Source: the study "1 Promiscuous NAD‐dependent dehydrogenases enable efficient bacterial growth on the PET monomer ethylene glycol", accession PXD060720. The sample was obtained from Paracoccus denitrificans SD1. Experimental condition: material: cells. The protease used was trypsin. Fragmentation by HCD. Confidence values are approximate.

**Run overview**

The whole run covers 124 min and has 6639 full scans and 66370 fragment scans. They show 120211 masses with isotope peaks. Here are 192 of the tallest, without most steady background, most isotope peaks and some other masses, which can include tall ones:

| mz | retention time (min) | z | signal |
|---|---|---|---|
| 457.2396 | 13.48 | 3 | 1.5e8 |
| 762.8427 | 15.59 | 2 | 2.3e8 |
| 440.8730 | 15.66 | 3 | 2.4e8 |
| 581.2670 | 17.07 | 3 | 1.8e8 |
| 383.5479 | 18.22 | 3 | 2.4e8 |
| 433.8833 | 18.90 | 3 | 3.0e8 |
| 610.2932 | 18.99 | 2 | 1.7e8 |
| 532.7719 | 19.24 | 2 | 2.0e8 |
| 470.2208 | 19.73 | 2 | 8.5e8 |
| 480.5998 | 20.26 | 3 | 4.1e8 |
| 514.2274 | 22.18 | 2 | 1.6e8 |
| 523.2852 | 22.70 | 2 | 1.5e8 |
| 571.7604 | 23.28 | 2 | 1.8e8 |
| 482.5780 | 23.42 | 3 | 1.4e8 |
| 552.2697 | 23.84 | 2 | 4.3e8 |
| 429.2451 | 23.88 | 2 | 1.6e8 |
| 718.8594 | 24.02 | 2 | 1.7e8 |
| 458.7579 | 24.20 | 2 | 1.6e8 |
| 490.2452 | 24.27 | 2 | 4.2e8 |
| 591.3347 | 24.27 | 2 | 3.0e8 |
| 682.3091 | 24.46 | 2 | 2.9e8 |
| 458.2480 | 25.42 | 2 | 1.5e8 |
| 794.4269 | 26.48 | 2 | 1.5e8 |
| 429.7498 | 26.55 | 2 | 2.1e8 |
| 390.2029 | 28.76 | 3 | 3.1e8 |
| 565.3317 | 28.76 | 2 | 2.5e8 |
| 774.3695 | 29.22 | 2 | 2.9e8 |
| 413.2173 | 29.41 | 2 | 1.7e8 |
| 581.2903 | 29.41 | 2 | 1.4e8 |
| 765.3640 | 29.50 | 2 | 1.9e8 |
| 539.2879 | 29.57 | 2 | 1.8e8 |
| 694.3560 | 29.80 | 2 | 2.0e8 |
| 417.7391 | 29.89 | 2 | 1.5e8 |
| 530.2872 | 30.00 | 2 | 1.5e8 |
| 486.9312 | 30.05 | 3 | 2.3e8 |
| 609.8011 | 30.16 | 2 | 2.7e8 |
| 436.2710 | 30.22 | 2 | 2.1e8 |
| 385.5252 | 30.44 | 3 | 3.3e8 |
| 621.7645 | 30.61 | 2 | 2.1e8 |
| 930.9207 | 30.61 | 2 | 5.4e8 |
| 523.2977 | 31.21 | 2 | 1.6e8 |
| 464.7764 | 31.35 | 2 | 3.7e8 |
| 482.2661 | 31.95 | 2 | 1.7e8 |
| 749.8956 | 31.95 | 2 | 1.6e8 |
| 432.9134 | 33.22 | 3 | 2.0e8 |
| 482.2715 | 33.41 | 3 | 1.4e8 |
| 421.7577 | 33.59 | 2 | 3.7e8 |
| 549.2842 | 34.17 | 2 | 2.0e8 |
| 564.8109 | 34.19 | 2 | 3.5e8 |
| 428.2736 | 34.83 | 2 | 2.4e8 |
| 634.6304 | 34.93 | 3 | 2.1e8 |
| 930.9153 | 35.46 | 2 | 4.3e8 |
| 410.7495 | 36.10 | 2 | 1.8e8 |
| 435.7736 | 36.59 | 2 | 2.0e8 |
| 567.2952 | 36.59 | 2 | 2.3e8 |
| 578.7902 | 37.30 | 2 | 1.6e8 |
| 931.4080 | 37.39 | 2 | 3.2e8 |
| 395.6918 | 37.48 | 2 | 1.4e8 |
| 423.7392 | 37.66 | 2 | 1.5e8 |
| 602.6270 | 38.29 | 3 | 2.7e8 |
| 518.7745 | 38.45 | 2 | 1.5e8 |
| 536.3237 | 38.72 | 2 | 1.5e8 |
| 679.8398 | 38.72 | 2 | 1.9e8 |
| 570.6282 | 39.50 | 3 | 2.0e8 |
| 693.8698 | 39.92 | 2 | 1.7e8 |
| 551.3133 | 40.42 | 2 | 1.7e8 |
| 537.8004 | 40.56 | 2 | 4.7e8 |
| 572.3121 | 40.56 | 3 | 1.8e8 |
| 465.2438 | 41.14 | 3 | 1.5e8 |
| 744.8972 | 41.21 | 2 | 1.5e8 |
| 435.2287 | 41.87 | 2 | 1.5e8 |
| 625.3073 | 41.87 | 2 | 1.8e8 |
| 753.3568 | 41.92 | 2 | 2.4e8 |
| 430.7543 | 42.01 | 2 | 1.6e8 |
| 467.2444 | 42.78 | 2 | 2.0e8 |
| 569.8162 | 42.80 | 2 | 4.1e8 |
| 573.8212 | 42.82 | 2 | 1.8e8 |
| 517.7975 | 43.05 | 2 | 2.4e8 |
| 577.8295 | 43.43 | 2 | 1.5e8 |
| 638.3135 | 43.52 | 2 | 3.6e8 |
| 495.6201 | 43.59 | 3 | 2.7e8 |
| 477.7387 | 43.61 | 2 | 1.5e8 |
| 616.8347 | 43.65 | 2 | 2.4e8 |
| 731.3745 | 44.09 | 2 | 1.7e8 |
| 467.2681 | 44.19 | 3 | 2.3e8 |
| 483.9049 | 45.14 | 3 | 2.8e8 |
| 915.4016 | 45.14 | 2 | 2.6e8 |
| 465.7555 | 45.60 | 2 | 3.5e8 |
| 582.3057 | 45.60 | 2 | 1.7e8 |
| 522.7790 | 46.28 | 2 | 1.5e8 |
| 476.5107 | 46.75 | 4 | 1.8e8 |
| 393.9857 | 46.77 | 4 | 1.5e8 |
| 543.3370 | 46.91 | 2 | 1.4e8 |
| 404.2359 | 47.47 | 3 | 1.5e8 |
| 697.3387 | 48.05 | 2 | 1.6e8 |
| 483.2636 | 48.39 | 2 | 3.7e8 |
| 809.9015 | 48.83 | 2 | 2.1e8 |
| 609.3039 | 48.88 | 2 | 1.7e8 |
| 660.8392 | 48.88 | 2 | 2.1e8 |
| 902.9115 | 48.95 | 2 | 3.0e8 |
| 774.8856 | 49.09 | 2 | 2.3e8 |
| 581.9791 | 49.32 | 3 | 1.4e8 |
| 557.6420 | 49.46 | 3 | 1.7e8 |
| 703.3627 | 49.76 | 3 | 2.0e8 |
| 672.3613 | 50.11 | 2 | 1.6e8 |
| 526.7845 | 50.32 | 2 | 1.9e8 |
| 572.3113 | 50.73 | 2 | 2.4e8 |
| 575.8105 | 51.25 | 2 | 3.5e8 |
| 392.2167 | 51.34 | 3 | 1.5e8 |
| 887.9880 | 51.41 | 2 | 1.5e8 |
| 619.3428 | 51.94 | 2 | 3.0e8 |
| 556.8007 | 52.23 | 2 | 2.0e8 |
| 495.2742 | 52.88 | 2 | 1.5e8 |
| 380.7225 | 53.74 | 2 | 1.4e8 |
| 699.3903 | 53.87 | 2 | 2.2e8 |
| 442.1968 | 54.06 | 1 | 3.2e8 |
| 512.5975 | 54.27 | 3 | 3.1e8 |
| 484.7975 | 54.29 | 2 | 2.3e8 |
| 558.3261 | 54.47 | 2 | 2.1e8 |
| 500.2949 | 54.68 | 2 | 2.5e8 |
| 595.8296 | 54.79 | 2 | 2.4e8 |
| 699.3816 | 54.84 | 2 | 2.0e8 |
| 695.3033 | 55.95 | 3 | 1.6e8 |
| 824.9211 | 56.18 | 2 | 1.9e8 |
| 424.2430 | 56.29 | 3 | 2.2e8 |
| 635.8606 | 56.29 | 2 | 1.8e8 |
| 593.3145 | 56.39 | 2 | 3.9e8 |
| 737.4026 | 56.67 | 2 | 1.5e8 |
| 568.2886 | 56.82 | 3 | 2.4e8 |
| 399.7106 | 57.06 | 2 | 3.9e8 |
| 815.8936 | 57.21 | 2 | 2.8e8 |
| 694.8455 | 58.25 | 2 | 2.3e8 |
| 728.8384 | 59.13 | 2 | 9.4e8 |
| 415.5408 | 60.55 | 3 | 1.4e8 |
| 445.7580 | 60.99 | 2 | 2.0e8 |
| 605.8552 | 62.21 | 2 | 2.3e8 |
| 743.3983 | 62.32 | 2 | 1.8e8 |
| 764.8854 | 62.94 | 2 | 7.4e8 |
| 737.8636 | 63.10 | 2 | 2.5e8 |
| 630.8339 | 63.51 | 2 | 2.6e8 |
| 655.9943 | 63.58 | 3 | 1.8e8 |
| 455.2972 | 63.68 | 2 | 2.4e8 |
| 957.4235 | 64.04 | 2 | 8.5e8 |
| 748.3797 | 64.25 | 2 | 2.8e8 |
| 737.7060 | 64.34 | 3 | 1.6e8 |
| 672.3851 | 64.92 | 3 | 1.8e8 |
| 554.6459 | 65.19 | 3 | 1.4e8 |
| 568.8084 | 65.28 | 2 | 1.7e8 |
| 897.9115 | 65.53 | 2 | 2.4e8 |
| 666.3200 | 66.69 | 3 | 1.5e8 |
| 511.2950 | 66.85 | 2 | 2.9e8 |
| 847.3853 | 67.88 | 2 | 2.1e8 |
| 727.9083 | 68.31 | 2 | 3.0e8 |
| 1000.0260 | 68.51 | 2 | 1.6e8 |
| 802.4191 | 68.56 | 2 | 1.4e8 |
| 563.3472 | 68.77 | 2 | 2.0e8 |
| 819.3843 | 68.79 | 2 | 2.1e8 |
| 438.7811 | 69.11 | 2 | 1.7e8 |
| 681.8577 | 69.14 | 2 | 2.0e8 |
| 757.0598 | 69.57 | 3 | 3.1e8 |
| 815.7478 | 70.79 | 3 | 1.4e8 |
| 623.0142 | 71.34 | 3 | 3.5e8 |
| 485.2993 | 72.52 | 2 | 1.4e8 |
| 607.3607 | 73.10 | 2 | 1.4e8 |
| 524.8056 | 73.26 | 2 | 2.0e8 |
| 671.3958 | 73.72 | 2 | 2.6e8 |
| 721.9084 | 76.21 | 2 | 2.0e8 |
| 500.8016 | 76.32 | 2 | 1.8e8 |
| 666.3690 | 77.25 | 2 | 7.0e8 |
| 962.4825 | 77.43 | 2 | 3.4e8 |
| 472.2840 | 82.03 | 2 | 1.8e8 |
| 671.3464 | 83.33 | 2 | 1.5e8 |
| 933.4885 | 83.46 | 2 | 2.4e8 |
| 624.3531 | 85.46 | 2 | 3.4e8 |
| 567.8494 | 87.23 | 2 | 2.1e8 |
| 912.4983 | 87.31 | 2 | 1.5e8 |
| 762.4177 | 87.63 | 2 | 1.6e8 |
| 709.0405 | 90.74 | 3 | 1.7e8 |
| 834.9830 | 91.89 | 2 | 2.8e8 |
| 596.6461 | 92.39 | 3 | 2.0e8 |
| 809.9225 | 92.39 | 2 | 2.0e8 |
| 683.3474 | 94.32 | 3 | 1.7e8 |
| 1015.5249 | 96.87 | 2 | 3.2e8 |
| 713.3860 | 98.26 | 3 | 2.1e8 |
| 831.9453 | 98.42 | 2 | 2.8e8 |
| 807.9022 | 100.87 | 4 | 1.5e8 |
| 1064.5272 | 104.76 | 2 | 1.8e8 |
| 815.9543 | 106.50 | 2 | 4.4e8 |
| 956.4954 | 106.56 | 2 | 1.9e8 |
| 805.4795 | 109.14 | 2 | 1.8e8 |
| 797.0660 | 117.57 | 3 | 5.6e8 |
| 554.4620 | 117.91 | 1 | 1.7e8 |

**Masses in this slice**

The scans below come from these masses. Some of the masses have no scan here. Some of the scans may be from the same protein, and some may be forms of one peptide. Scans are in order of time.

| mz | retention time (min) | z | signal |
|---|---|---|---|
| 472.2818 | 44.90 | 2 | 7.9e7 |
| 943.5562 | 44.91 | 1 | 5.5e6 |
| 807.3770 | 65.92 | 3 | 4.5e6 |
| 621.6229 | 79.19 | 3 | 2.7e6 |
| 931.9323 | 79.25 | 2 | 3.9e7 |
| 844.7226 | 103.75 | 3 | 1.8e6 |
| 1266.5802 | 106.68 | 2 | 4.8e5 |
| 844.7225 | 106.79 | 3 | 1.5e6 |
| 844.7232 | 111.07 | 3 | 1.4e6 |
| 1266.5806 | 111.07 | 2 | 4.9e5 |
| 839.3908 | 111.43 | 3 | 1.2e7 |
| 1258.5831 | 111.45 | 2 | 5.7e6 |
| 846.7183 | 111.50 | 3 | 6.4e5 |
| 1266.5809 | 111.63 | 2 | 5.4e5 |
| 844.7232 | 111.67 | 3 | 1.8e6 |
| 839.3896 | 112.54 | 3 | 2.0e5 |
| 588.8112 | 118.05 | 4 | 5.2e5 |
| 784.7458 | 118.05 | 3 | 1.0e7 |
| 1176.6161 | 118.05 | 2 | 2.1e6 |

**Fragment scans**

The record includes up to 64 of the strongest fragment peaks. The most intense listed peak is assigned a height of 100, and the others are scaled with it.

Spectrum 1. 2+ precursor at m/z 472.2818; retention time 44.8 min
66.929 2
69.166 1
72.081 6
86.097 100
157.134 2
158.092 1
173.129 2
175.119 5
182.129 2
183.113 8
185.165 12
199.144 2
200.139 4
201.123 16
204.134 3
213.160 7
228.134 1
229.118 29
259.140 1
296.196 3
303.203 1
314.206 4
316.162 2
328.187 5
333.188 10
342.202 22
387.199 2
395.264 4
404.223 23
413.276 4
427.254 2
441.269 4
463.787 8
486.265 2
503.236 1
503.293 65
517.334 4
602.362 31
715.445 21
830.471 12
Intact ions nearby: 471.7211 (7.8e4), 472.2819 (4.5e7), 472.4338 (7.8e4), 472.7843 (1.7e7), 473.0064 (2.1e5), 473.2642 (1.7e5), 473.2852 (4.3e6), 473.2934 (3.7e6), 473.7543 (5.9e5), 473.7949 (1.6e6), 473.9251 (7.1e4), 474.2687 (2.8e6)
Ions assigned: 175.12 is y(1) | 333.19 is y(3) | 404.22 is y(4) | 503.29 is y(5) | 602.36 is y(6) | 715.45 is y(7) | 830.47 is y(8) | 229.12 is b(2) | 342.20 is b(3) | 441.27 is b(4) | 158.09 is y(1)-NH3 | 259.14 is y(2)-NH3 | 316.16 is y(3)-NH3 | 387.20 is y(4)-NH3 | 486.27 is y(5)-NH3 | 201.12 is a(2) | 314.21 is a(3) | 413.28 is a(4) | 185.17 is internal-LV-CO | 199.14 is internal-VV | 213.16 is internal-LV | 228.13 is internal-VAG | 328.19 is internal-DLV | 427.25 is internal-DLVV | 72.08 is V immonium | 86.10 is L/I immonium
Candidates:
1) LDLVVAGTR (confidence 0.99)

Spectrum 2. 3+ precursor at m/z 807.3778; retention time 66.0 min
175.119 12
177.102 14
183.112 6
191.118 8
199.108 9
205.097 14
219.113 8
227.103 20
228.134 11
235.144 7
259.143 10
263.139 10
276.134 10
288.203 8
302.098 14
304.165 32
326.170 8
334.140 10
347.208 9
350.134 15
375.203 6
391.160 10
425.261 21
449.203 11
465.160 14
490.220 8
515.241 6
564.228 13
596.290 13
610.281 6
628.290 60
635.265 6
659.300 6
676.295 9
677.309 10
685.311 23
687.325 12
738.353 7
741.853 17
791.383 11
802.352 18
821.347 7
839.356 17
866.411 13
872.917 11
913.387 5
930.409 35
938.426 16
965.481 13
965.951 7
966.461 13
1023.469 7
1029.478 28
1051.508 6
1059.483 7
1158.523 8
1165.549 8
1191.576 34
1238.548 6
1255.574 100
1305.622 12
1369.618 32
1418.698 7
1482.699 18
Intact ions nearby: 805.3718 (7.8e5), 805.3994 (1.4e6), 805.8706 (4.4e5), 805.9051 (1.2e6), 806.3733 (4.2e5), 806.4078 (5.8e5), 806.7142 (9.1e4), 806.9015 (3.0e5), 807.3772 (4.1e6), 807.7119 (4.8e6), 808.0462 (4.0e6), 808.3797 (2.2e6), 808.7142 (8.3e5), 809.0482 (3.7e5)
Ions assigned: 175.12 is y(1) | 288.20 is y(2) | 425.26 is y(3) | 687.33 is y(5) | 802.35 is y(6) | 930.41 is y(7) | 1029.48 is y(8) | 515.24 is y(8)++ | 1158.52 is y(9) | 1255.57 is y(10) | 628.29 is y(10)++ | 1369.62 is y(11) | 685.31 is y(11)++ | 1482.70 is y(12) | 741.85 is y(12)++ | 791.38 is y(13)++ | 872.92 is y(14)++ | 965.95 is y(16)++ | 1023.47 is y(17)++ | 304.17 is b(3) | 375.20 is b(4) | 676.30 is b(7) | 839.36 is b(8) | 938.43 is b(9) | 1051.51 is b(10) | 1165.55 is b(11) | 738.35 is y(6)-CH4SO | 866.41 is y(7)-CH4SO | 913.39 is y(7)-NH3 | 965.48 is y(8)-CH4SO | 1191.58 is y(10)-CH4SO | 1238.55 is y(10)-NH3 | 596.29 is y(10)-CH4SO++ | 1305.62 is y(11)-CH4SO | 1418.70 is y(12)-CH4SO | 821.35 is b(8)-H2O | 347.21 is a(4) | 177.10 is internal-GF-CO | 191.12 is internal-FA-CO | 199.11 is internal-PE-CO | 205.10 is internal-GF | 219.11 is internal-FA | 227.10 is internal-PE | 228.13 is internal-LN | 235.14 is internal-YV-CO | 263.14 is internal-YV | 276.13 is internal-GFA | 302.10 is internal-DGE | 326.17 is internal-PEV | 334.14 is internal-FAD | 350.13 is internal-GEY | 391.16 is internal-GFAD | 449.20 is internal-GEYV | 465.16 is internal-DGEY | 966.46 is y(16)++ M+1
Candidates:
1) VGFADGEYVLNPEVQDM[Oxidation]DHLR (confidence 0.99)

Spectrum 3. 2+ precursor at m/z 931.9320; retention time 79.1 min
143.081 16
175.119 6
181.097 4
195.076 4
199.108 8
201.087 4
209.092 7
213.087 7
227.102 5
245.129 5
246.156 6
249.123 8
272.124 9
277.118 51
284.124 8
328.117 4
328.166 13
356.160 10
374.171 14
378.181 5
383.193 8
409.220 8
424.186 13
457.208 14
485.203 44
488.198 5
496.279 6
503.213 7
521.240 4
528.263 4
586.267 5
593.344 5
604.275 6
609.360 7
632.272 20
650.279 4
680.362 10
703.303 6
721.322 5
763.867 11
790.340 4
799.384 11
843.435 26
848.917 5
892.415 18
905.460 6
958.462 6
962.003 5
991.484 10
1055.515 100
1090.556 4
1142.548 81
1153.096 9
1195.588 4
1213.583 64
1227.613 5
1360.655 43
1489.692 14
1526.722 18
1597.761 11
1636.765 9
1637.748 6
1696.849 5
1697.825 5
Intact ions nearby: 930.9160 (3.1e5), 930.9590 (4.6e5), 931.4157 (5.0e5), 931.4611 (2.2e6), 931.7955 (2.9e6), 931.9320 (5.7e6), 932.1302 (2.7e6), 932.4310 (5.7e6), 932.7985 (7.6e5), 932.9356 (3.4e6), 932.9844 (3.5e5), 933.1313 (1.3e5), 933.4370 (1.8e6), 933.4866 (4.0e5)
Ions assigned: 175.12 is y(1) | 246.16 is y(2) | 409.22 is y(3) | 593.34 is y(5) | 843.44 is y(7) | 958.46 is y(8) | 1055.52 is y(9) | 528.26 is y(9)++ | 1142.55 is y(10) | 1213.58 is y(11) | 1360.66 is y(12) | 1489.69 is y(13) | 1636.77 is y(14) | 227.10 is b(2) | 374.17 is b(3) | 503.21 is b(4) | 650.28 is b(5) | 721.32 is b(6) | 209.09 is b(2)-H2O | 356.16 is b(3)-H2O | 485.20 is b(4)-H2O | 632.27 is b(5)-H2O | 703.30 is b(6)-H2O | 790.34 is b(7)-H2O | 199.11 is a(2) | 213.09 is internal-PD | 245.13 is internal-PF | 249.12 is internal-FE-CO | 277.12 is internal-FE | 424.19 is internal-FEF | 521.24 is internal-PFEF
Candidates:
1) EPFEFASPDYSALYAR (confidence 0.99)
Probably mixed in: AAETDPDAVLLVAPSDHVVPDTEAFGR, charge 3, m/z 931.46; its peaks: 143.08 is b(2) | 272.12 is b(3) | 488.20 is b(5) | 892.42 is y(8) | 991.48 is y(9) | 1090.56 is y(10) | 1227.61 is y(11) | 1526.72 is y(14) | 1597.76 is y(15)

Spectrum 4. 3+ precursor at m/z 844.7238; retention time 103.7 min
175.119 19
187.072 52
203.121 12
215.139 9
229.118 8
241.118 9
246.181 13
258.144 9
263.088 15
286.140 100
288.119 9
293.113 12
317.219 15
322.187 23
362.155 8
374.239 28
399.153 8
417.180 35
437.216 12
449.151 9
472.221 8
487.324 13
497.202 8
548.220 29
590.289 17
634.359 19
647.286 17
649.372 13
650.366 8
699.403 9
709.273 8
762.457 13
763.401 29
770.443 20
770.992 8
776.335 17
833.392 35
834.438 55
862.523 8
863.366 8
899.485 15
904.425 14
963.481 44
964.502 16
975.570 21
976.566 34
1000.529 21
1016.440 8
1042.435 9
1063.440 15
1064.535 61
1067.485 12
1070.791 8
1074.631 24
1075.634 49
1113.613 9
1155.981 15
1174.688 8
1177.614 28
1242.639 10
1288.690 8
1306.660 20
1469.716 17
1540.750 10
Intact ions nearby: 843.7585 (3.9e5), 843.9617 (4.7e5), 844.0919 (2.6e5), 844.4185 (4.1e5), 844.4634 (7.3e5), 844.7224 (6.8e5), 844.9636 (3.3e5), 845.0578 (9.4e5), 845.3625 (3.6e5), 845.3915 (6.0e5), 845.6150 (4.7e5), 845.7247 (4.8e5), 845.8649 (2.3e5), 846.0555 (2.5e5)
Ions assigned: 246.18 is y(2) | 317.22 is y(3) | 374.24 is y(4) | 487.32 is y(5) | 634.36 is y(6) | 763.40 is y(7) | 834.44 is y(8) | 963.48 is y(9) | 1064.54 is y(10) | 1177.61 is y(11) | 1306.66 is y(12) | 1469.72 is y(13) | 1540.75 is y(14) | 187.07 is b(2) | 286.14 is b(3) | 417.18 is b(4) | 548.22 is b(5) | 647.29 is b(6) | 776.34 is b(7) | 863.37 is b(8) | 1063.44 is b(10) | 699.40 is y(7)-CH4SO | 770.44 is y(8)-CH4SO | 899.49 is y(9)-CH4SO | 1000.53 is y(10)-CH4SO | 1113.61 is y(11)-CH4SO | 258.14 is a(3) | 215.14 is internal-LT | 229.12 is internal-VE | 263.09 is internal-MM | 288.12 is internal-SEA | 293.11 is internal-YE | 362.16 is internal-VMM
Candidates:
1) DAVMMVESEAYELTEAEM[Oxidation]LGAVK (confidence 0.99)

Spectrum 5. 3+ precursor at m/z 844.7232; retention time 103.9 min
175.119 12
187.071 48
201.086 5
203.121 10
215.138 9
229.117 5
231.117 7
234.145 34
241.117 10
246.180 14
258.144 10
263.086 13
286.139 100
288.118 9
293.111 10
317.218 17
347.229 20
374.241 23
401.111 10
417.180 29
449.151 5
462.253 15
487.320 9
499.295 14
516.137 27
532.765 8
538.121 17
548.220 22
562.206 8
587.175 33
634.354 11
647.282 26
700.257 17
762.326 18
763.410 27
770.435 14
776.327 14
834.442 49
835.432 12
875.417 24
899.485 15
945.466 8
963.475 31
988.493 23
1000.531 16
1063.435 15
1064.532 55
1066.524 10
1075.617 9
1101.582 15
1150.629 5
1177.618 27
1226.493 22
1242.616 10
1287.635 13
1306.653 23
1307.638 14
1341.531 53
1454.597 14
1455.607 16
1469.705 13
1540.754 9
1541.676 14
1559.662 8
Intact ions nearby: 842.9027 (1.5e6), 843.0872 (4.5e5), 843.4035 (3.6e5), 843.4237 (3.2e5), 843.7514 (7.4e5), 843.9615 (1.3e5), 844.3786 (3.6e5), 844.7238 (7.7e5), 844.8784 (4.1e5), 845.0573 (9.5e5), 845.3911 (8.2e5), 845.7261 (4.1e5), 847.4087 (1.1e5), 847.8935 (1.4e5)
The same precursor as scan 4 and at about the same time. Recurring here: scan 4's y(7), y(8), y(9), y(10), y(11), y(12), y(13) and y(14).
Ions assigned: 246.18 is y(2) | 317.22 is y(3) | 374.24 is y(4) | 487.32 is y(5) | 634.35 is y(6) | 763.41 is y(7) | 834.44 is y(8) | 963.48 is y(9) | 1064.53 is y(10) | 532.77 is y(10)++ | 1177.62 is y(11) | 1306.65 is y(12) | 1469.71 is y(13) | 1540.75 is y(14) | 187.07 is b(2) | 286.14 is b(3) | 417.18 is b(4) | 548.22 is b(5) | 647.28 is b(6) | 776.33 is b(7) | 1063.44 is b(10) | 1226.49 is b(11) | 770.44 is y(8)-CH4SO | 899.49 is y(9)-CH4SO | 945.47 is y(9)-H2O | 1000.53 is y(10)-CH4SO | 258.14 is a(3) | 201.09 is internal-EA | 203.12 is internal-VM-CO | 215.14 is internal-LT | 229.12 is internal-VE | 231.12 is internal-VM | 263.09 is internal-MM | 288.12 is internal-SEA | 293.11 is internal-YE
Candidates:
1) DAVMMVESEAYELTEAEM[Oxidation]LGAVK (confidence 0.99)

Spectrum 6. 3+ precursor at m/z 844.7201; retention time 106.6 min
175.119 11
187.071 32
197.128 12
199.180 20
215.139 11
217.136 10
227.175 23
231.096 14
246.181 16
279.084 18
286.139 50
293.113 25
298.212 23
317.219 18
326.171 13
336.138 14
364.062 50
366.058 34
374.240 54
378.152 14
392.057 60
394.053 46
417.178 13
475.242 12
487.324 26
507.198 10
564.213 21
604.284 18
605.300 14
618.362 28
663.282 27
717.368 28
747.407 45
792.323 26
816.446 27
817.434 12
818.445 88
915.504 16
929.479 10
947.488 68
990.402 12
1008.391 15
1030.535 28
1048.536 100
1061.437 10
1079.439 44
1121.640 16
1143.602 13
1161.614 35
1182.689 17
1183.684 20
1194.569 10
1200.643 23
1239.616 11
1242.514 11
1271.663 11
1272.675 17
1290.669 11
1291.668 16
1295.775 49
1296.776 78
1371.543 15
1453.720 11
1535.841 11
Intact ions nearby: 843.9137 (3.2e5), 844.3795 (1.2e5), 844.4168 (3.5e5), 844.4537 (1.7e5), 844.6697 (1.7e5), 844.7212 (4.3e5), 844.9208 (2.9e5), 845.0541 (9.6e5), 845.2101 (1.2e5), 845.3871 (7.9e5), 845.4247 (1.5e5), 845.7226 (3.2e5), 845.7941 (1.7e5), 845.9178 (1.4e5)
Same precursor as scan 5, but 3 min later. A modification may sit on another residue here, which would move the fragments between the two sites. The peaks in common include scan 5's b(2), b(3), b(4), y(2), y(3), y(4) and y(5).
Ions assigned: 246.18 is y(2) | 317.22 is y(3) | 374.24 is y(4) | 487.32 is y(5) | 618.36 is y(6) | 747.41 is y(7) | 818.45 is y(8) | 947.49 is y(9) | 1048.54 is y(10) | 1161.61 is y(11) | 1290.67 is y(12) | 1453.72 is y(13) | 187.07 is b(2) | 286.14 is b(3) | 417.18 is b(4) | 564.21 is b(5) | 663.28 is b(6) | 792.32 is b(7) | 1008.39 is b(9) | 1079.44 is b(10) | 1242.51 is b(11) | 1371.54 is b(12) | 929.48 is y(9)-H2O | 1030.54 is y(10)-H2O | 1143.60 is y(11)-H2O | 990.40 is b(9)-H2O | 1061.44 is b(10)-H2O | 197.13 is internal-LT-H2O | 215.14 is internal-LT | 231.10 is internal-TE | 279.08 is internal-MM[Oxidation] | 293.11 is internal-YE | 378.15 is internal-VMM[Oxidation] | 507.20 is internal-MM[Oxidation]VE | 1291.67 is y(12) M+1
Candidates:
1) DAVMM[Oxidation]VESEAYELTEAEMLGAVK (confidence 0.95)

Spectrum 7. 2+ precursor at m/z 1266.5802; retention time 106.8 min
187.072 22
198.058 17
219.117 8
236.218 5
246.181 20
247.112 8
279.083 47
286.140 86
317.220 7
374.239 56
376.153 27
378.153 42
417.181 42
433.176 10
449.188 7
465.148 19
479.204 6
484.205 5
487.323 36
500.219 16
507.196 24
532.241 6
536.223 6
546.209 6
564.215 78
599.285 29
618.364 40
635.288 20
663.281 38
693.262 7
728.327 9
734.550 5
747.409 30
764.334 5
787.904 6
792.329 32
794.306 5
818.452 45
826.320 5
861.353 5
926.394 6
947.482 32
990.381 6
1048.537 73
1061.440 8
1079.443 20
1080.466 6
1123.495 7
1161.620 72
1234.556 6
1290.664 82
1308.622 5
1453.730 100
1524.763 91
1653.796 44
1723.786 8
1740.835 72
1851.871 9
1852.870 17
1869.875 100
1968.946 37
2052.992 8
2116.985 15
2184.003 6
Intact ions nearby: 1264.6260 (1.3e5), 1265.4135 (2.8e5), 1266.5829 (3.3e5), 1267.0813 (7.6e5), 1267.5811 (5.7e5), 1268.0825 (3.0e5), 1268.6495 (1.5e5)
The same neutral mass as scan 5, at another charge, but 3 min later. A modification may sit on another residue here, which would move the fragments between the two sites. Shared peaks include scan 5's b(2), b(3), b(4), y(2), y(3), y(4) and y(5).
Ions assigned: 246.18 is y(2) | 317.22 is y(3) | 374.24 is y(4) | 487.32 is y(5) | 618.36 is y(6) | 747.41 is y(7) | 818.45 is y(8) | 947.48 is y(9) | 1048.54 is y(10) | 1161.62 is y(11) | 1290.66 is y(12) | 1453.73 is y(13) | 1524.76 is y(14) | 1653.80 is y(15) | 1740.84 is y(16) | 1869.88 is y(17) | 1968.95 is y(18) | 187.07 is b(2) | 286.14 is b(3) | 417.18 is b(4) | 564.22 is b(5) | 663.28 is b(6) | 792.33 is b(7) | 1079.44 is b(10) | 1851.87 is y(17)-H2O | 1852.87 is y(17)-NH3 | 500.22 is b(5)-CH4SO | 546.21 is b(5)-H2O | 599.29 is b(6)-CH4SO | 728.33 is b(7)-CH4SO | 861.35 is b(8)-H2O | 990.38 is b(9)-H2O | 1061.44 is b(10)-H2O | 536.22 is a(5) | 635.29 is a(6) | 764.33 is a(7) | 219.12 is internal-M[Oxidation]V-CO | 247.11 is internal-M[Oxidation]V | 279.08 is internal-MM[Oxidation] | 376.15 is internal-M[Oxidation]VE | 378.15 is internal-VMM[Oxidation] | 449.19 is internal-AVMM[Oxidation] | 507.20 is internal-MM[Oxidation]VE
Candidates:
1) DAVMM[Oxidation]VESEAYELTEAEMLGAVK (confidence 0.80)
2) DAVM[Oxidation]MVESEAYELTEAEMLGAVK (confidence 0.20)
The site of the modification is ambiguous.

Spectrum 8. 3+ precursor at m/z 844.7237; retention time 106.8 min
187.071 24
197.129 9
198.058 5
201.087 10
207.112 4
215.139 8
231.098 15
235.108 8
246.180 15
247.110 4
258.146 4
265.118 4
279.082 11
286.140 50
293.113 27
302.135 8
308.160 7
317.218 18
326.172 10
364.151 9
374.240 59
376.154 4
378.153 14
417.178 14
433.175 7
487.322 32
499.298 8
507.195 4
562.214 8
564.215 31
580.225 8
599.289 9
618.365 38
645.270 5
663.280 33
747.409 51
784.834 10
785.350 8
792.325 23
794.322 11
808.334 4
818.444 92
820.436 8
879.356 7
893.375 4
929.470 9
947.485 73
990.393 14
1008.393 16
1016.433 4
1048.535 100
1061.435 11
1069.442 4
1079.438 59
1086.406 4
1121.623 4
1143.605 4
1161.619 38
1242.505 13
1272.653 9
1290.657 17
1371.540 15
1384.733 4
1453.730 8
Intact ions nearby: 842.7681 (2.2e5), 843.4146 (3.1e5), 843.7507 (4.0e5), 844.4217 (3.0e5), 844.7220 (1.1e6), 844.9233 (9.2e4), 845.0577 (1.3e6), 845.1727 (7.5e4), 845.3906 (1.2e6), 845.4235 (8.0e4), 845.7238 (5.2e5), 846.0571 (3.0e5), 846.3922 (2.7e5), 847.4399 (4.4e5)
Same precursor as scan 4, but 3 min later. A modification may sit on another residue here, which would move the fragments between the two sites. Recurring here: scan 4's b(2), b(3), b(4), y(2), y(3), y(4) and y(5).
Ions assigned: 246.18 is y(2) | 317.22 is y(3) | 374.24 is y(4) | 487.32 is y(5) | 618.37 is y(6) | 747.41 is y(7) | 818.44 is y(8) | 947.49 is y(9) | 1048.54 is y(10) | 1161.62 is y(11) | 1290.66 is y(12) | 1453.73 is y(13) | 187.07 is b(2) | 286.14 is b(3) | 417.18 is b(4) | 564.22 is b(5) | 663.28 is b(6) | 792.33 is b(7) | 879.36 is b(8) | 1008.39 is b(9) | 1079.44 is b(10) | 1242.51 is b(11) | 1371.54 is b(12) | 929.47 is y(9)-H2O | 1143.61 is y(11)-H2O | 1272.65 is y(12)-H2O | 599.29 is b(6)-CH4SO | 645.27 is b(6)-H2O | 990.39 is b(9)-H2O | 1061.44 is b(10)-H2O | 258.15 is a(3) | 197.13 is internal-LT-H2O | 201.09 is internal-EA | 207.11 is internal-AY-CO | 215.14 is internal-LT | 231.10 is internal-TE | 235.11 is internal-AY | 247.11 is internal-M[Oxidation]V | 265.12 is internal-YE-CO | 279.08 is internal-MM[Oxidation] | 293.11 is internal-YE | 302.14 is internal-TEA | 364.15 is internal-EAY | 376.15 is internal-M[Oxidation]VE | 378.15 is internal-VMM[Oxidation] | 507.20 is internal-MM[Oxidation]VE
Candidates:
1) DAVMM[Oxidation]VESEAYELTEAEMLGAVK (confidence 0.60)
2) DAVM[Oxidation]MVESEAYELTEAEMLGAVK (confidence 0.35)
The site of the modification is ambiguous.

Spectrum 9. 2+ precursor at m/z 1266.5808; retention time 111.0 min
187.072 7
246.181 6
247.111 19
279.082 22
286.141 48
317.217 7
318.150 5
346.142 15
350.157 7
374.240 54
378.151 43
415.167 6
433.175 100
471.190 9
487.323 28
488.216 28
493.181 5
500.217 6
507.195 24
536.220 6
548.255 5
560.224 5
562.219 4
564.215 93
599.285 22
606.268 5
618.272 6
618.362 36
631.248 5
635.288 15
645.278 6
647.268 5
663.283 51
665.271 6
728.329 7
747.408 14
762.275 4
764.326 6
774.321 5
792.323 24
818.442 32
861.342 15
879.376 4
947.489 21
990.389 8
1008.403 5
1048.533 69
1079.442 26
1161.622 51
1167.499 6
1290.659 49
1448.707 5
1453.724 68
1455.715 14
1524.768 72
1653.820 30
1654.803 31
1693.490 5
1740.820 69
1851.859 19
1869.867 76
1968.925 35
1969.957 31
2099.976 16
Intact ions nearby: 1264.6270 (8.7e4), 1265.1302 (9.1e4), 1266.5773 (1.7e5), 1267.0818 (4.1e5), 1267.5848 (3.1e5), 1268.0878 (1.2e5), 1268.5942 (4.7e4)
The same neutral mass as scan 5, in a different charge state, but 7 min later. A modification may sit on another residue here, which would move the fragments between the two sites. The peaks in common include that scan's b(2), b(3), y(2), y(3), y(4) and y(5).
Ions assigned: 246.18 is y(2) | 317.22 is y(3) | 374.24 is y(4) | 487.32 is y(5) | 618.36 is y(6) | 747.41 is y(7) | 818.44 is y(8) | 947.49 is y(9) | 1048.53 is y(10) | 1161.62 is y(11) | 1290.66 is y(12) | 1453.72 is y(13) | 1524.77 is y(14) | 1653.82 is y(15) | 1740.82 is y(16) | 1869.87 is y(17) | 1968.93 is y(18) | 2099.98 is y(19) | 187.07 is b(2) | 286.14 is b(3) | 433.18 is b(4) | 564.22 is b(5) | 663.28 is b(6) | 792.32 is b(7) | 879.38 is b(8) | 1008.40 is b(9) | 1079.44 is b(10) | 1851.86 is y(17)-H2O | 415.17 is b(4)-H2O | 500.22 is b(5)-CH4SO | 599.29 is b(6)-CH4SO | 645.28 is b(6)-H2O | 728.33 is b(7)-CH4SO | 774.32 is b(7)-H2O | 861.34 is b(8)-H2O | 990.39 is b(9)-H2O | 536.22 is a(5) | 635.29 is a(6) | 764.33 is a(7) | 247.11 is internal-VM[Oxidation] | 279.08 is internal-M[Oxidation]M | 318.15 is internal-AVM[Oxidation] | 378.15 is internal-VM[Oxidation]M | 507.20 is internal-M[Oxidation]MVE
Candidates:
1) DAVM[Oxidation]MVESEAYELTEAEMLGAVK (confidence 0.99)

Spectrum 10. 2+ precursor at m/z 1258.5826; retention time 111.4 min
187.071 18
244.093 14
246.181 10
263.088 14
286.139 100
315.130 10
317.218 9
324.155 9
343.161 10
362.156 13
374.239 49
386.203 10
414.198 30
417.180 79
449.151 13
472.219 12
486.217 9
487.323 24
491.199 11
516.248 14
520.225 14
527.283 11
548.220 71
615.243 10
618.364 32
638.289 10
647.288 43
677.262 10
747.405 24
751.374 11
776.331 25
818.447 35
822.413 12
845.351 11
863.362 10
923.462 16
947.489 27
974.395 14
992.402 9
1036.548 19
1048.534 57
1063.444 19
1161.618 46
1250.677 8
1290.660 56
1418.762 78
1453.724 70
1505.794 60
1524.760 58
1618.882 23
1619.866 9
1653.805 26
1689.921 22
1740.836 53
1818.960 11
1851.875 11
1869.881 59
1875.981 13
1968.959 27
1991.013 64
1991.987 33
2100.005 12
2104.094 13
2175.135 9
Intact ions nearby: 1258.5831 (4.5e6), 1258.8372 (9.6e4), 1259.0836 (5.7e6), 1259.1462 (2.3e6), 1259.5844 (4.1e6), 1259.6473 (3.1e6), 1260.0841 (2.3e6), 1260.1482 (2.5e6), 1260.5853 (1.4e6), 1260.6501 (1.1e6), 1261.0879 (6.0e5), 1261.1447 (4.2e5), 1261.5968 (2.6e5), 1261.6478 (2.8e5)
Relative to scan 6, this peptide measures about 15.99 Da lighter. Recurring here: that scan's y(6), y(7), y(8), y(9), y(10), y(11), y(12) and y(13). Shifted by that mass: scan 6's b(5) to 548.22, b(6) to 647.29, b(7) to 776.33, b(9) to 992.40, b(10) to 1063.44.
Ions assigned: 246.18 is y(2) | 317.22 is y(3) | 374.24 is y(4) | 487.32 is y(5) | 618.36 is y(6) | 747.41 is y(7) | 818.45 is y(8) | 947.49 is y(9) | 1048.53 is y(10) | 1161.62 is y(11) | 1290.66 is y(12) | 1453.72 is y(13) | 1524.76 is y(14) | 1653.81 is y(15) | 1740.84 is y(16) | 1869.88 is y(17) | 1968.96 is y(18) | 187.07 is b(2) | 286.14 is b(3) | 417.18 is b(4) | 548.22 is b(5) | 647.29 is b(6) | 776.33 is b(7) | 863.36 is b(8) | 992.40 is b(9) | 1063.44 is b(10) | 1851.88 is y(17)-H2O | 845.35 is b(8)-H2O | 974.40 is b(9)-H2O | 520.23 is a(5) | 263.09 is internal-MM | 362.16 is internal-VMM | 491.20 is internal-MMVE
Candidates:
1) DAVMMVESEAYELTEAEMLGAVK (confidence 0.99)
Probably mixed in: GDAVAINGEALSPATILTALNEYGR, charge 2, m/z 1258.65; its peaks: 244.09 is b(3) | 343.16 is b(4) | 414.20 is b(5) | 527.28 is b(6) | 638.29 is y(5) | 751.37 is y(6) | 822.41 is y(7) | 923.46 is y(8) | 1036.55 is y(9) | 1250.68 is y(11) | 1418.76 is y(13) | 1505.79 is y(14) | 1618.88 is y(15) | 1689.92 is y(16) | 1818.96 is y(17) | 1875.98 is y(18)

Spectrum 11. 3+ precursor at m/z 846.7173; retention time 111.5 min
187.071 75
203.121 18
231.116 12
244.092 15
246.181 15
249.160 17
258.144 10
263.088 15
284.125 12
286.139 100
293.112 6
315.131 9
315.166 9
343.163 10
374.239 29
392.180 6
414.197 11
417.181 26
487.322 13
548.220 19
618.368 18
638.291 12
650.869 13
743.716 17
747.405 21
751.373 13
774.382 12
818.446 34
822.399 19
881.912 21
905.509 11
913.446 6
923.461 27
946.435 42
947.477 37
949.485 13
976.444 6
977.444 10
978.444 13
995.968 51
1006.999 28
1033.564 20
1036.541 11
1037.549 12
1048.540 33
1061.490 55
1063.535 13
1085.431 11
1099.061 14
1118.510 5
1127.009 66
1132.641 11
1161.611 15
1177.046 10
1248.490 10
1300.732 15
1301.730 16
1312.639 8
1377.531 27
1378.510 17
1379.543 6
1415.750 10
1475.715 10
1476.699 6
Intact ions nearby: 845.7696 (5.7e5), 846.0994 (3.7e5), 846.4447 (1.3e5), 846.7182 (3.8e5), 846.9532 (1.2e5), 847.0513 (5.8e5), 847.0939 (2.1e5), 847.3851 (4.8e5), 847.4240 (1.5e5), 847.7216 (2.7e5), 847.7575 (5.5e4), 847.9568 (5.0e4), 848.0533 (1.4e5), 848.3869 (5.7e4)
Compared with scan 10, the neutral mass is about 21.98 Da heavier. Shared peaks include scan 10's y(4), y(5), y(6), y(7), y(8), y(9), y(10) and y(11). Shifted by that mass: scan 10's y(12) to 1312.64, y(13) to 1475.72.
Ions assigned: 246.18 is y(2) | 374.24 is y(4) | 487.32 is y(5) | 618.37 is y(6) | 747.41 is y(7) | 818.45 is y(8) | 947.48 is y(9) | 1048.54 is y(10) | 1161.61 is y(11) | 1312.64 is y(12) | 1475.72 is y(13) | 881.91 is y(16)++ | 946.44 is y(17)++ | 995.97 is y(18)++ | 1061.49 is y(19)++ | 1127.01 is y(20)++ | 187.07 is b(2) | 286.14 is b(3) | 417.18 is b(4) | 548.22 is b(5) | 1377.53 is b(12) | 1118.51 is y(20)-NH3++ | 258.14 is a(3) | 203.12 is internal-VM-CO | 231.12 is internal-VM | 263.09 is internal-MM
Candidates:
1) DAVMMVESEAYELTEAEMLGAVK, carrying a sodium ion in place of a proton (+21.982 Da) at an undetermined site (confidence 0.90)

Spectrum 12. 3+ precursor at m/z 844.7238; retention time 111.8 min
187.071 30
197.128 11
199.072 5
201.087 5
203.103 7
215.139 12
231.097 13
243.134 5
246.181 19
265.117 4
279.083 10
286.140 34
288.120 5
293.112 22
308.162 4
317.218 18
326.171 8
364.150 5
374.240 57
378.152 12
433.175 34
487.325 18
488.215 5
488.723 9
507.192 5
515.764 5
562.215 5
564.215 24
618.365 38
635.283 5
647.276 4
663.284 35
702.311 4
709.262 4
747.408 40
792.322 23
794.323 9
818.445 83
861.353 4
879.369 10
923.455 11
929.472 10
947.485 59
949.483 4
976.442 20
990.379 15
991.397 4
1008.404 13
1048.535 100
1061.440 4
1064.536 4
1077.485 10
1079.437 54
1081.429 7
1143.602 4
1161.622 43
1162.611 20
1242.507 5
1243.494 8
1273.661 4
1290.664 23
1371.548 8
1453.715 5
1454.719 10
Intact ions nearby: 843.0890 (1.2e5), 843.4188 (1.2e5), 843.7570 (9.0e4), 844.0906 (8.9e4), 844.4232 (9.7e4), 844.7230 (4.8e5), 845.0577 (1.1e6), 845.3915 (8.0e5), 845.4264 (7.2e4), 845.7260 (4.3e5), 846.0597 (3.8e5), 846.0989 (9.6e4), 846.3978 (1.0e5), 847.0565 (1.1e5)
Same precursor as scan 4, but 8 min later. A modification may sit on another residue here, which would move the fragments between the two sites. The peaks in common include that scan's b(2), b(3), y(2), y(3), y(4) and y(5).
Ions assigned: 246.18 is y(2) | 317.22 is y(3) | 374.24 is y(4) | 487.33 is y(5) | 618.37 is y(6) | 747.41 is y(7) | 818.45 is y(8) | 947.49 is y(9) | 1048.54 is y(10) | 1161.62 is y(11) | 1290.66 is y(12) | 1453.72 is y(13) | 187.07 is b(2) | 286.14 is b(3) | 433.18 is b(4) | 564.22 is b(5) | 663.28 is b(6) | 792.32 is b(7) | 1008.40 is b(9) | 1079.44 is b(10) | 1242.51 is b(11) | 1371.55 is b(12) | 929.47 is y(9)-H2O | 515.76 is y(10)-H2O++ | 1143.60 is y(11)-H2O | 861.35 is b(8)-H2O | 197.13 is internal-LT-H2O | 201.09 is internal-EA | 203.10 is internal-TE-CO | 215.14 is internal-LT | 231.10 is internal-TE | 243.13 is internal-EL | 265.12 is internal-YE-CO | 279.08 is internal-M[Oxidation]M | 288.12 is internal-SEA | 293.11 is internal-YE | 364.15 is internal-EAY | 378.15 is internal-VM[Oxidation]M | 507.19 is internal-M[Oxidation]MVE
Candidates:
1) DAVM[Oxidation]MVESEAYELTEAEMLGAVK (confidence 0.95)

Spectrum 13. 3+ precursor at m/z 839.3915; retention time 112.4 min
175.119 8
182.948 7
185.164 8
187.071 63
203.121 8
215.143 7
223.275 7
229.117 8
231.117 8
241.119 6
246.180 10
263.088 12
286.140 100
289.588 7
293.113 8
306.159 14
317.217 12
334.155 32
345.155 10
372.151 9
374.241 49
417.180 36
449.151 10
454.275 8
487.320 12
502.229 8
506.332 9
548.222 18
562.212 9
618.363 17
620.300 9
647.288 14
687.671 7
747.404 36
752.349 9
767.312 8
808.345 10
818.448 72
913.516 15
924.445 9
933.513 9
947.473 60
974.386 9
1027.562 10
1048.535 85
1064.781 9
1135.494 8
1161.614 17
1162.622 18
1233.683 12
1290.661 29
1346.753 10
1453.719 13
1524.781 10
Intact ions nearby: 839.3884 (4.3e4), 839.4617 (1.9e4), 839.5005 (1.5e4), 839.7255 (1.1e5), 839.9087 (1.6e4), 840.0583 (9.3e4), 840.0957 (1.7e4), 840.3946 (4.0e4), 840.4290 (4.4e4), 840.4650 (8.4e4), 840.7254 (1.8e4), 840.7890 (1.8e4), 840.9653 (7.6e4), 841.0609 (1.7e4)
Same neutral mass as scan 10, in a different charge state. Shared peaks include scan 10's y(6), y(7), y(8), y(9), y(10), y(11), y(12) and y(13).
Ions assigned: 246.18 is y(2) | 317.22 is y(3) | 374.24 is y(4) | 487.32 is y(5) | 618.36 is y(6) | 747.40 is y(7) | 818.45 is y(8) | 947.47 is y(9) | 1048.54 is y(10) | 1161.61 is y(11) | 1290.66 is y(12) | 1453.72 is y(13) | 187.07 is b(2) | 286.14 is b(3) | 417.18 is b(4) | 548.22 is b(5) | 647.29 is b(6) | 974.39 is b(9)-H2O | 203.12 is internal-VM-CO | 229.12 is internal-VE | 231.12 is internal-VM | 263.09 is internal-MM | 293.11 is internal-YE | 1162.62 is y(11) M+1
Candidates:
1) DAVMMVESEAYELTEAEMLGAVK (confidence 0.99)

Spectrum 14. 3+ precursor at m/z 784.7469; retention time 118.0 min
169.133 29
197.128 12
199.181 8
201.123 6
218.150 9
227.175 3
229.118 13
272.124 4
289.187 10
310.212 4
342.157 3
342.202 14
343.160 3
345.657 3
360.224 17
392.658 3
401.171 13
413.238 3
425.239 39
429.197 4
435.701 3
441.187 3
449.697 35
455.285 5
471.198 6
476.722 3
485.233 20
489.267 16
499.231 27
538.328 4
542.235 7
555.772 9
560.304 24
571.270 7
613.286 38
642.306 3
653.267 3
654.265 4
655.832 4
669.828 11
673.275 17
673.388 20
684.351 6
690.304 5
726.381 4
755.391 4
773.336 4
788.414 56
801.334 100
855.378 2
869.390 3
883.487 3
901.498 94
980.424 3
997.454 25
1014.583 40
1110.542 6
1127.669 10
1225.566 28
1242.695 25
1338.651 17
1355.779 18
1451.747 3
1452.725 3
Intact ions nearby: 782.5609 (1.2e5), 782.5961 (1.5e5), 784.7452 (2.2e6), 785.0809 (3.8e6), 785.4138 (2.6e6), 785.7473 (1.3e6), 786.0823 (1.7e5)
Ions assigned: 218.15 is y(2) | 289.19 is y(3) | 360.22 is y(4) | 489.27 is y(5) | 560.30 is y(6) | 673.39 is y(7) | 788.41 is y(8) | 901.50 is y(9) | 1014.58 is y(10) | 1127.67 is y(11) | 1242.70 is y(12) | 1355.78 is y(13) | 342.16 is b(3) | 471.20 is b(4) | 542.24 is b(5) | 673.28 is b(6) | 801.33 is b(7) | 401.17 is b(7)++ | 449.70 is b(8)++ | 997.45 is b(9) | 499.23 is b(9)++ | 1110.54 is b(10) | 555.77 is b(10)++ | 1225.57 is b(11) | 613.29 is b(11)++ | 1338.65 is b(12) | 669.83 is b(12)++ | 1451.75 is b(13) | 201.12 is y(2)-NH3 | 883.49 is y(9)-H2O | 392.66 is b(7)-NH3++ | 441.19 is b(8)-NH3++ | 980.42 is b(9)-NH3 | 773.34 is a(7) | 169.13 is internal-PV-CO | 197.13 is internal-PV | 199.18 is internal-LI-CO | 227.18 is internal-LI | 229.12 is internal-ID | 272.12 is internal-AEA | 310.21 is internal-PVI | 342.20 is internal-IDL | 343.16 is internal-AEAA | 413.24 is internal-IDLA | 425.24 is internal-PVID | 429.20 is internal-DLAE | 455.29 is internal-IDLI
Candidates:
1) FGHEAMQPVIDLIIDLAEAAAK (confidence 0.99)

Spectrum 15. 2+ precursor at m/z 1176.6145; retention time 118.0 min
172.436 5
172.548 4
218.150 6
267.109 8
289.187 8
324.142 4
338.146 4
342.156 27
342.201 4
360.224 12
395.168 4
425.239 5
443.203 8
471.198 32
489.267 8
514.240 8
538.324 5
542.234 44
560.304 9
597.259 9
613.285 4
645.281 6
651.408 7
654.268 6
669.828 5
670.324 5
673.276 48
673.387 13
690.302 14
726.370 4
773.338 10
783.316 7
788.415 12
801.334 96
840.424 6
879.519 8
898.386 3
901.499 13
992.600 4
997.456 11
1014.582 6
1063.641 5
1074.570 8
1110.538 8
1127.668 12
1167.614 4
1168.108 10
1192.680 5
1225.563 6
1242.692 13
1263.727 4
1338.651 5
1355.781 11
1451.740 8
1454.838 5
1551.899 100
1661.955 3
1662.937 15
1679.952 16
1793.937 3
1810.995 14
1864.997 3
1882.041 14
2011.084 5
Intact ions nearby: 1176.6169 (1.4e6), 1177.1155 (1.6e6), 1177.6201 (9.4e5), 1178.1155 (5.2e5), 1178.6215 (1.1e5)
The same neutral mass as scan 14, in a different charge state and at about the same time. The peaks in common include that scan's y(6), y(7), y(8), y(9), y(10), y(11), y(12) and y(13).
Ions assigned: 218.15 is y(2) | 289.19 is y(3) | 360.22 is y(4) | 489.27 is y(5) | 560.30 is y(6) | 673.39 is y(7) | 788.42 is y(8) | 901.50 is y(9) | 1014.58 is y(10) | 1127.67 is y(11) | 1242.69 is y(12) | 1355.78 is y(13) | 1454.84 is y(14) | 1551.90 is y(15) | 1679.95 is y(16) | 1811.00 is y(17) | 1882.04 is y(18) | 2011.08 is y(19) | 1074.57 is y(20)++ | 342.16 is b(3) | 471.20 is b(4) | 542.23 is b(5) | 673.28 is b(6) | 801.33 is b(7) | 898.39 is b(8) | 997.46 is b(9) | 1110.54 is b(10) | 1225.56 is b(11) | 613.29 is b(11)++ | 1338.65 is b(12) | 669.83 is b(12)++ | 1451.74 is b(13) | 726.37 is b(13)++ | 840.42 is b(15)++ | 1661.96 is y(16)-H2O | 1662.94 is y(16)-NH3 | 1865.00 is y(18)-NH3 | 324.14 is b(3)-H2O | 783.32 is b(7)-H2O | 443.20 is a(4) | 514.24 is a(5) | 645.28 is a(6) | 773.34 is a(7) | 1167.61 is precursor-H2O++ | 1168.11 is precursor-NH3++ | 267.11 is internal-HE | 338.15 is internal-HEA | 342.20 is internal-IDL | 395.17 is internal-GHEA | 425.24 is internal-PVID | 538.32 is internal-PVIDL | 651.41 is internal-PVIDLI | 670.32 is b(12)++ M+1
Candidates:
1) FGHEAMQPVIDLIIDLAEAAAK (confidence 0.99)

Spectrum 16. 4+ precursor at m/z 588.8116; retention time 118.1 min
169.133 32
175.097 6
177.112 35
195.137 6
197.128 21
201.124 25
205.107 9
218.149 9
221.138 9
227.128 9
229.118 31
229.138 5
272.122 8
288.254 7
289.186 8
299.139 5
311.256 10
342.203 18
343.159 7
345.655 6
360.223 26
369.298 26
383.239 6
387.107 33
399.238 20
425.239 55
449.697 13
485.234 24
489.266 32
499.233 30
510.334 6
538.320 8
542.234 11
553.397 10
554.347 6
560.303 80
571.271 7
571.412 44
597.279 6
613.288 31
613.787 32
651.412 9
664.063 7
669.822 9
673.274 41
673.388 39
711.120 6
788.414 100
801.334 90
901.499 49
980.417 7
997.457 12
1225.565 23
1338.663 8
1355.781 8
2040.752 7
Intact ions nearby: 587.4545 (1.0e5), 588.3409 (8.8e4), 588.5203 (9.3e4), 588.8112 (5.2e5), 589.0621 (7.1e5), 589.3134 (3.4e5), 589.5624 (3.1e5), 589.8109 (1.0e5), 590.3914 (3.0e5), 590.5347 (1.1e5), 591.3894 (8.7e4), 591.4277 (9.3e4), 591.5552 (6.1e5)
The same neutral mass as scan 14, at another charge and at about the same time. Shared peaks include that scan's y(3), y(4), y(5), y(6), y(7), y(8), y(9) and y(13).
Ions assigned: 218.15 is y(2) | 289.19 is y(3) | 360.22 is y(4) | 489.27 is y(5) | 560.30 is y(6) | 673.39 is y(7) | 788.41 is y(8) | 901.50 is y(9) | 1355.78 is y(13) | 542.23 is b(5) | 673.27 is b(6) | 801.33 is b(7) | 449.70 is b(8)++ | 997.46 is b(9) | 499.23 is b(9)++ | 1225.57 is b(11) | 613.29 is b(11)++ | 1338.66 is b(12) | 669.82 is b(12)++ | 201.12 is y(2)-NH3 | 980.42 is b(9)-NH3 | 169.13 is internal-PV-CO | 197.13 is internal-PV | 229.12 is internal-ID | 272.12 is internal-AEA | 342.20 is internal-IDL | 343.16 is internal-AEAA | 425.24 is internal-PVID | 538.32 is internal-PVIDL | 613.79 is b(11)++ M+1
Candidates:
1) FGHEAMQPVIDLIIDLAEAAAK (confidence 0.99)

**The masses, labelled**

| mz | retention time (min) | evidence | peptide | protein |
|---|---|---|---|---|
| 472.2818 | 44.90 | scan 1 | LDLVVAGTR | pnp |
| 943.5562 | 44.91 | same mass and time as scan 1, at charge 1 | LDLVVAGTR | pnp |
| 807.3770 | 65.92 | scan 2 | VGFADGEYVLNPEVQDM[Oxidation]DHLR | pnp |
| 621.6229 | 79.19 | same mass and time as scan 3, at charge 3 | EPFEFASPDYSALYAR | pnp |
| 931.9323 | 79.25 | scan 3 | EPFEFASPDYSALYAR | pnp |
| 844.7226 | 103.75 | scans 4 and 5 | DAVMMVESEAYELTEAEM[Oxidation]LGAVK | pnp |
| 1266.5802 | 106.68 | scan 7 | DAVMM[Oxidation]VESEAYELTEAEMLGAVK (site uncertain) | pnp |
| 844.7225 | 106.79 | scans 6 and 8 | DAVMM[Oxidation]VESEAYELTEAEMLGAVK | pnp |
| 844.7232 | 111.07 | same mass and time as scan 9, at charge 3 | DAVM[Oxidation]MVESEAYELTEAEMLGAVK | pnp |
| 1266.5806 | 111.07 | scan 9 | DAVM[Oxidation]MVESEAYELTEAEMLGAVK | pnp |
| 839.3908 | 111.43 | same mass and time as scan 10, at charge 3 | DAVMMVESEAYELTEAEMLGAVK | pnp |
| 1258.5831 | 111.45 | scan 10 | DAVMMVESEAYELTEAEMLGAVK | pnp |
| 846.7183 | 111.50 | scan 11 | DAVMMVESEAYELTEAEMLGAVK and a sodium ion in place of a proton (+21.982 Da), position not fixed by the fragments | pnp |
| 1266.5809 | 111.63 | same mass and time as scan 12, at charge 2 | DAVM[Oxidation]MVESEAYELTEAEMLGAVK | pnp |
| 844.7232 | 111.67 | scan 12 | DAVM[Oxidation]MVESEAYELTEAEMLGAVK | pnp |
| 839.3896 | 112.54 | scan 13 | DAVMMVESEAYELTEAEMLGAVK | pnp |
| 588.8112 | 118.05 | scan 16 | FGHEAMQPVIDLIIDLAEAAAK | pnp |
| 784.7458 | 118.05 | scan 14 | FGHEAMQPVIDLIIDLAEAAAK | pnp |
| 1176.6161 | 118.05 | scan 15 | FGHEAMQPVIDLIIDLAEAAAK | pnp |

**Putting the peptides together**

- Scans 1, 2, 3, 4, 5, 6, 7, 8, 9, 10, 11, 12, 13, 14, 15 and 16: 5 peptides of Polyribonucleotide nucleotidyltransferase (pnp, A1B5P9). These scans cover residues 154-174 and 181-250 of its 715 residues.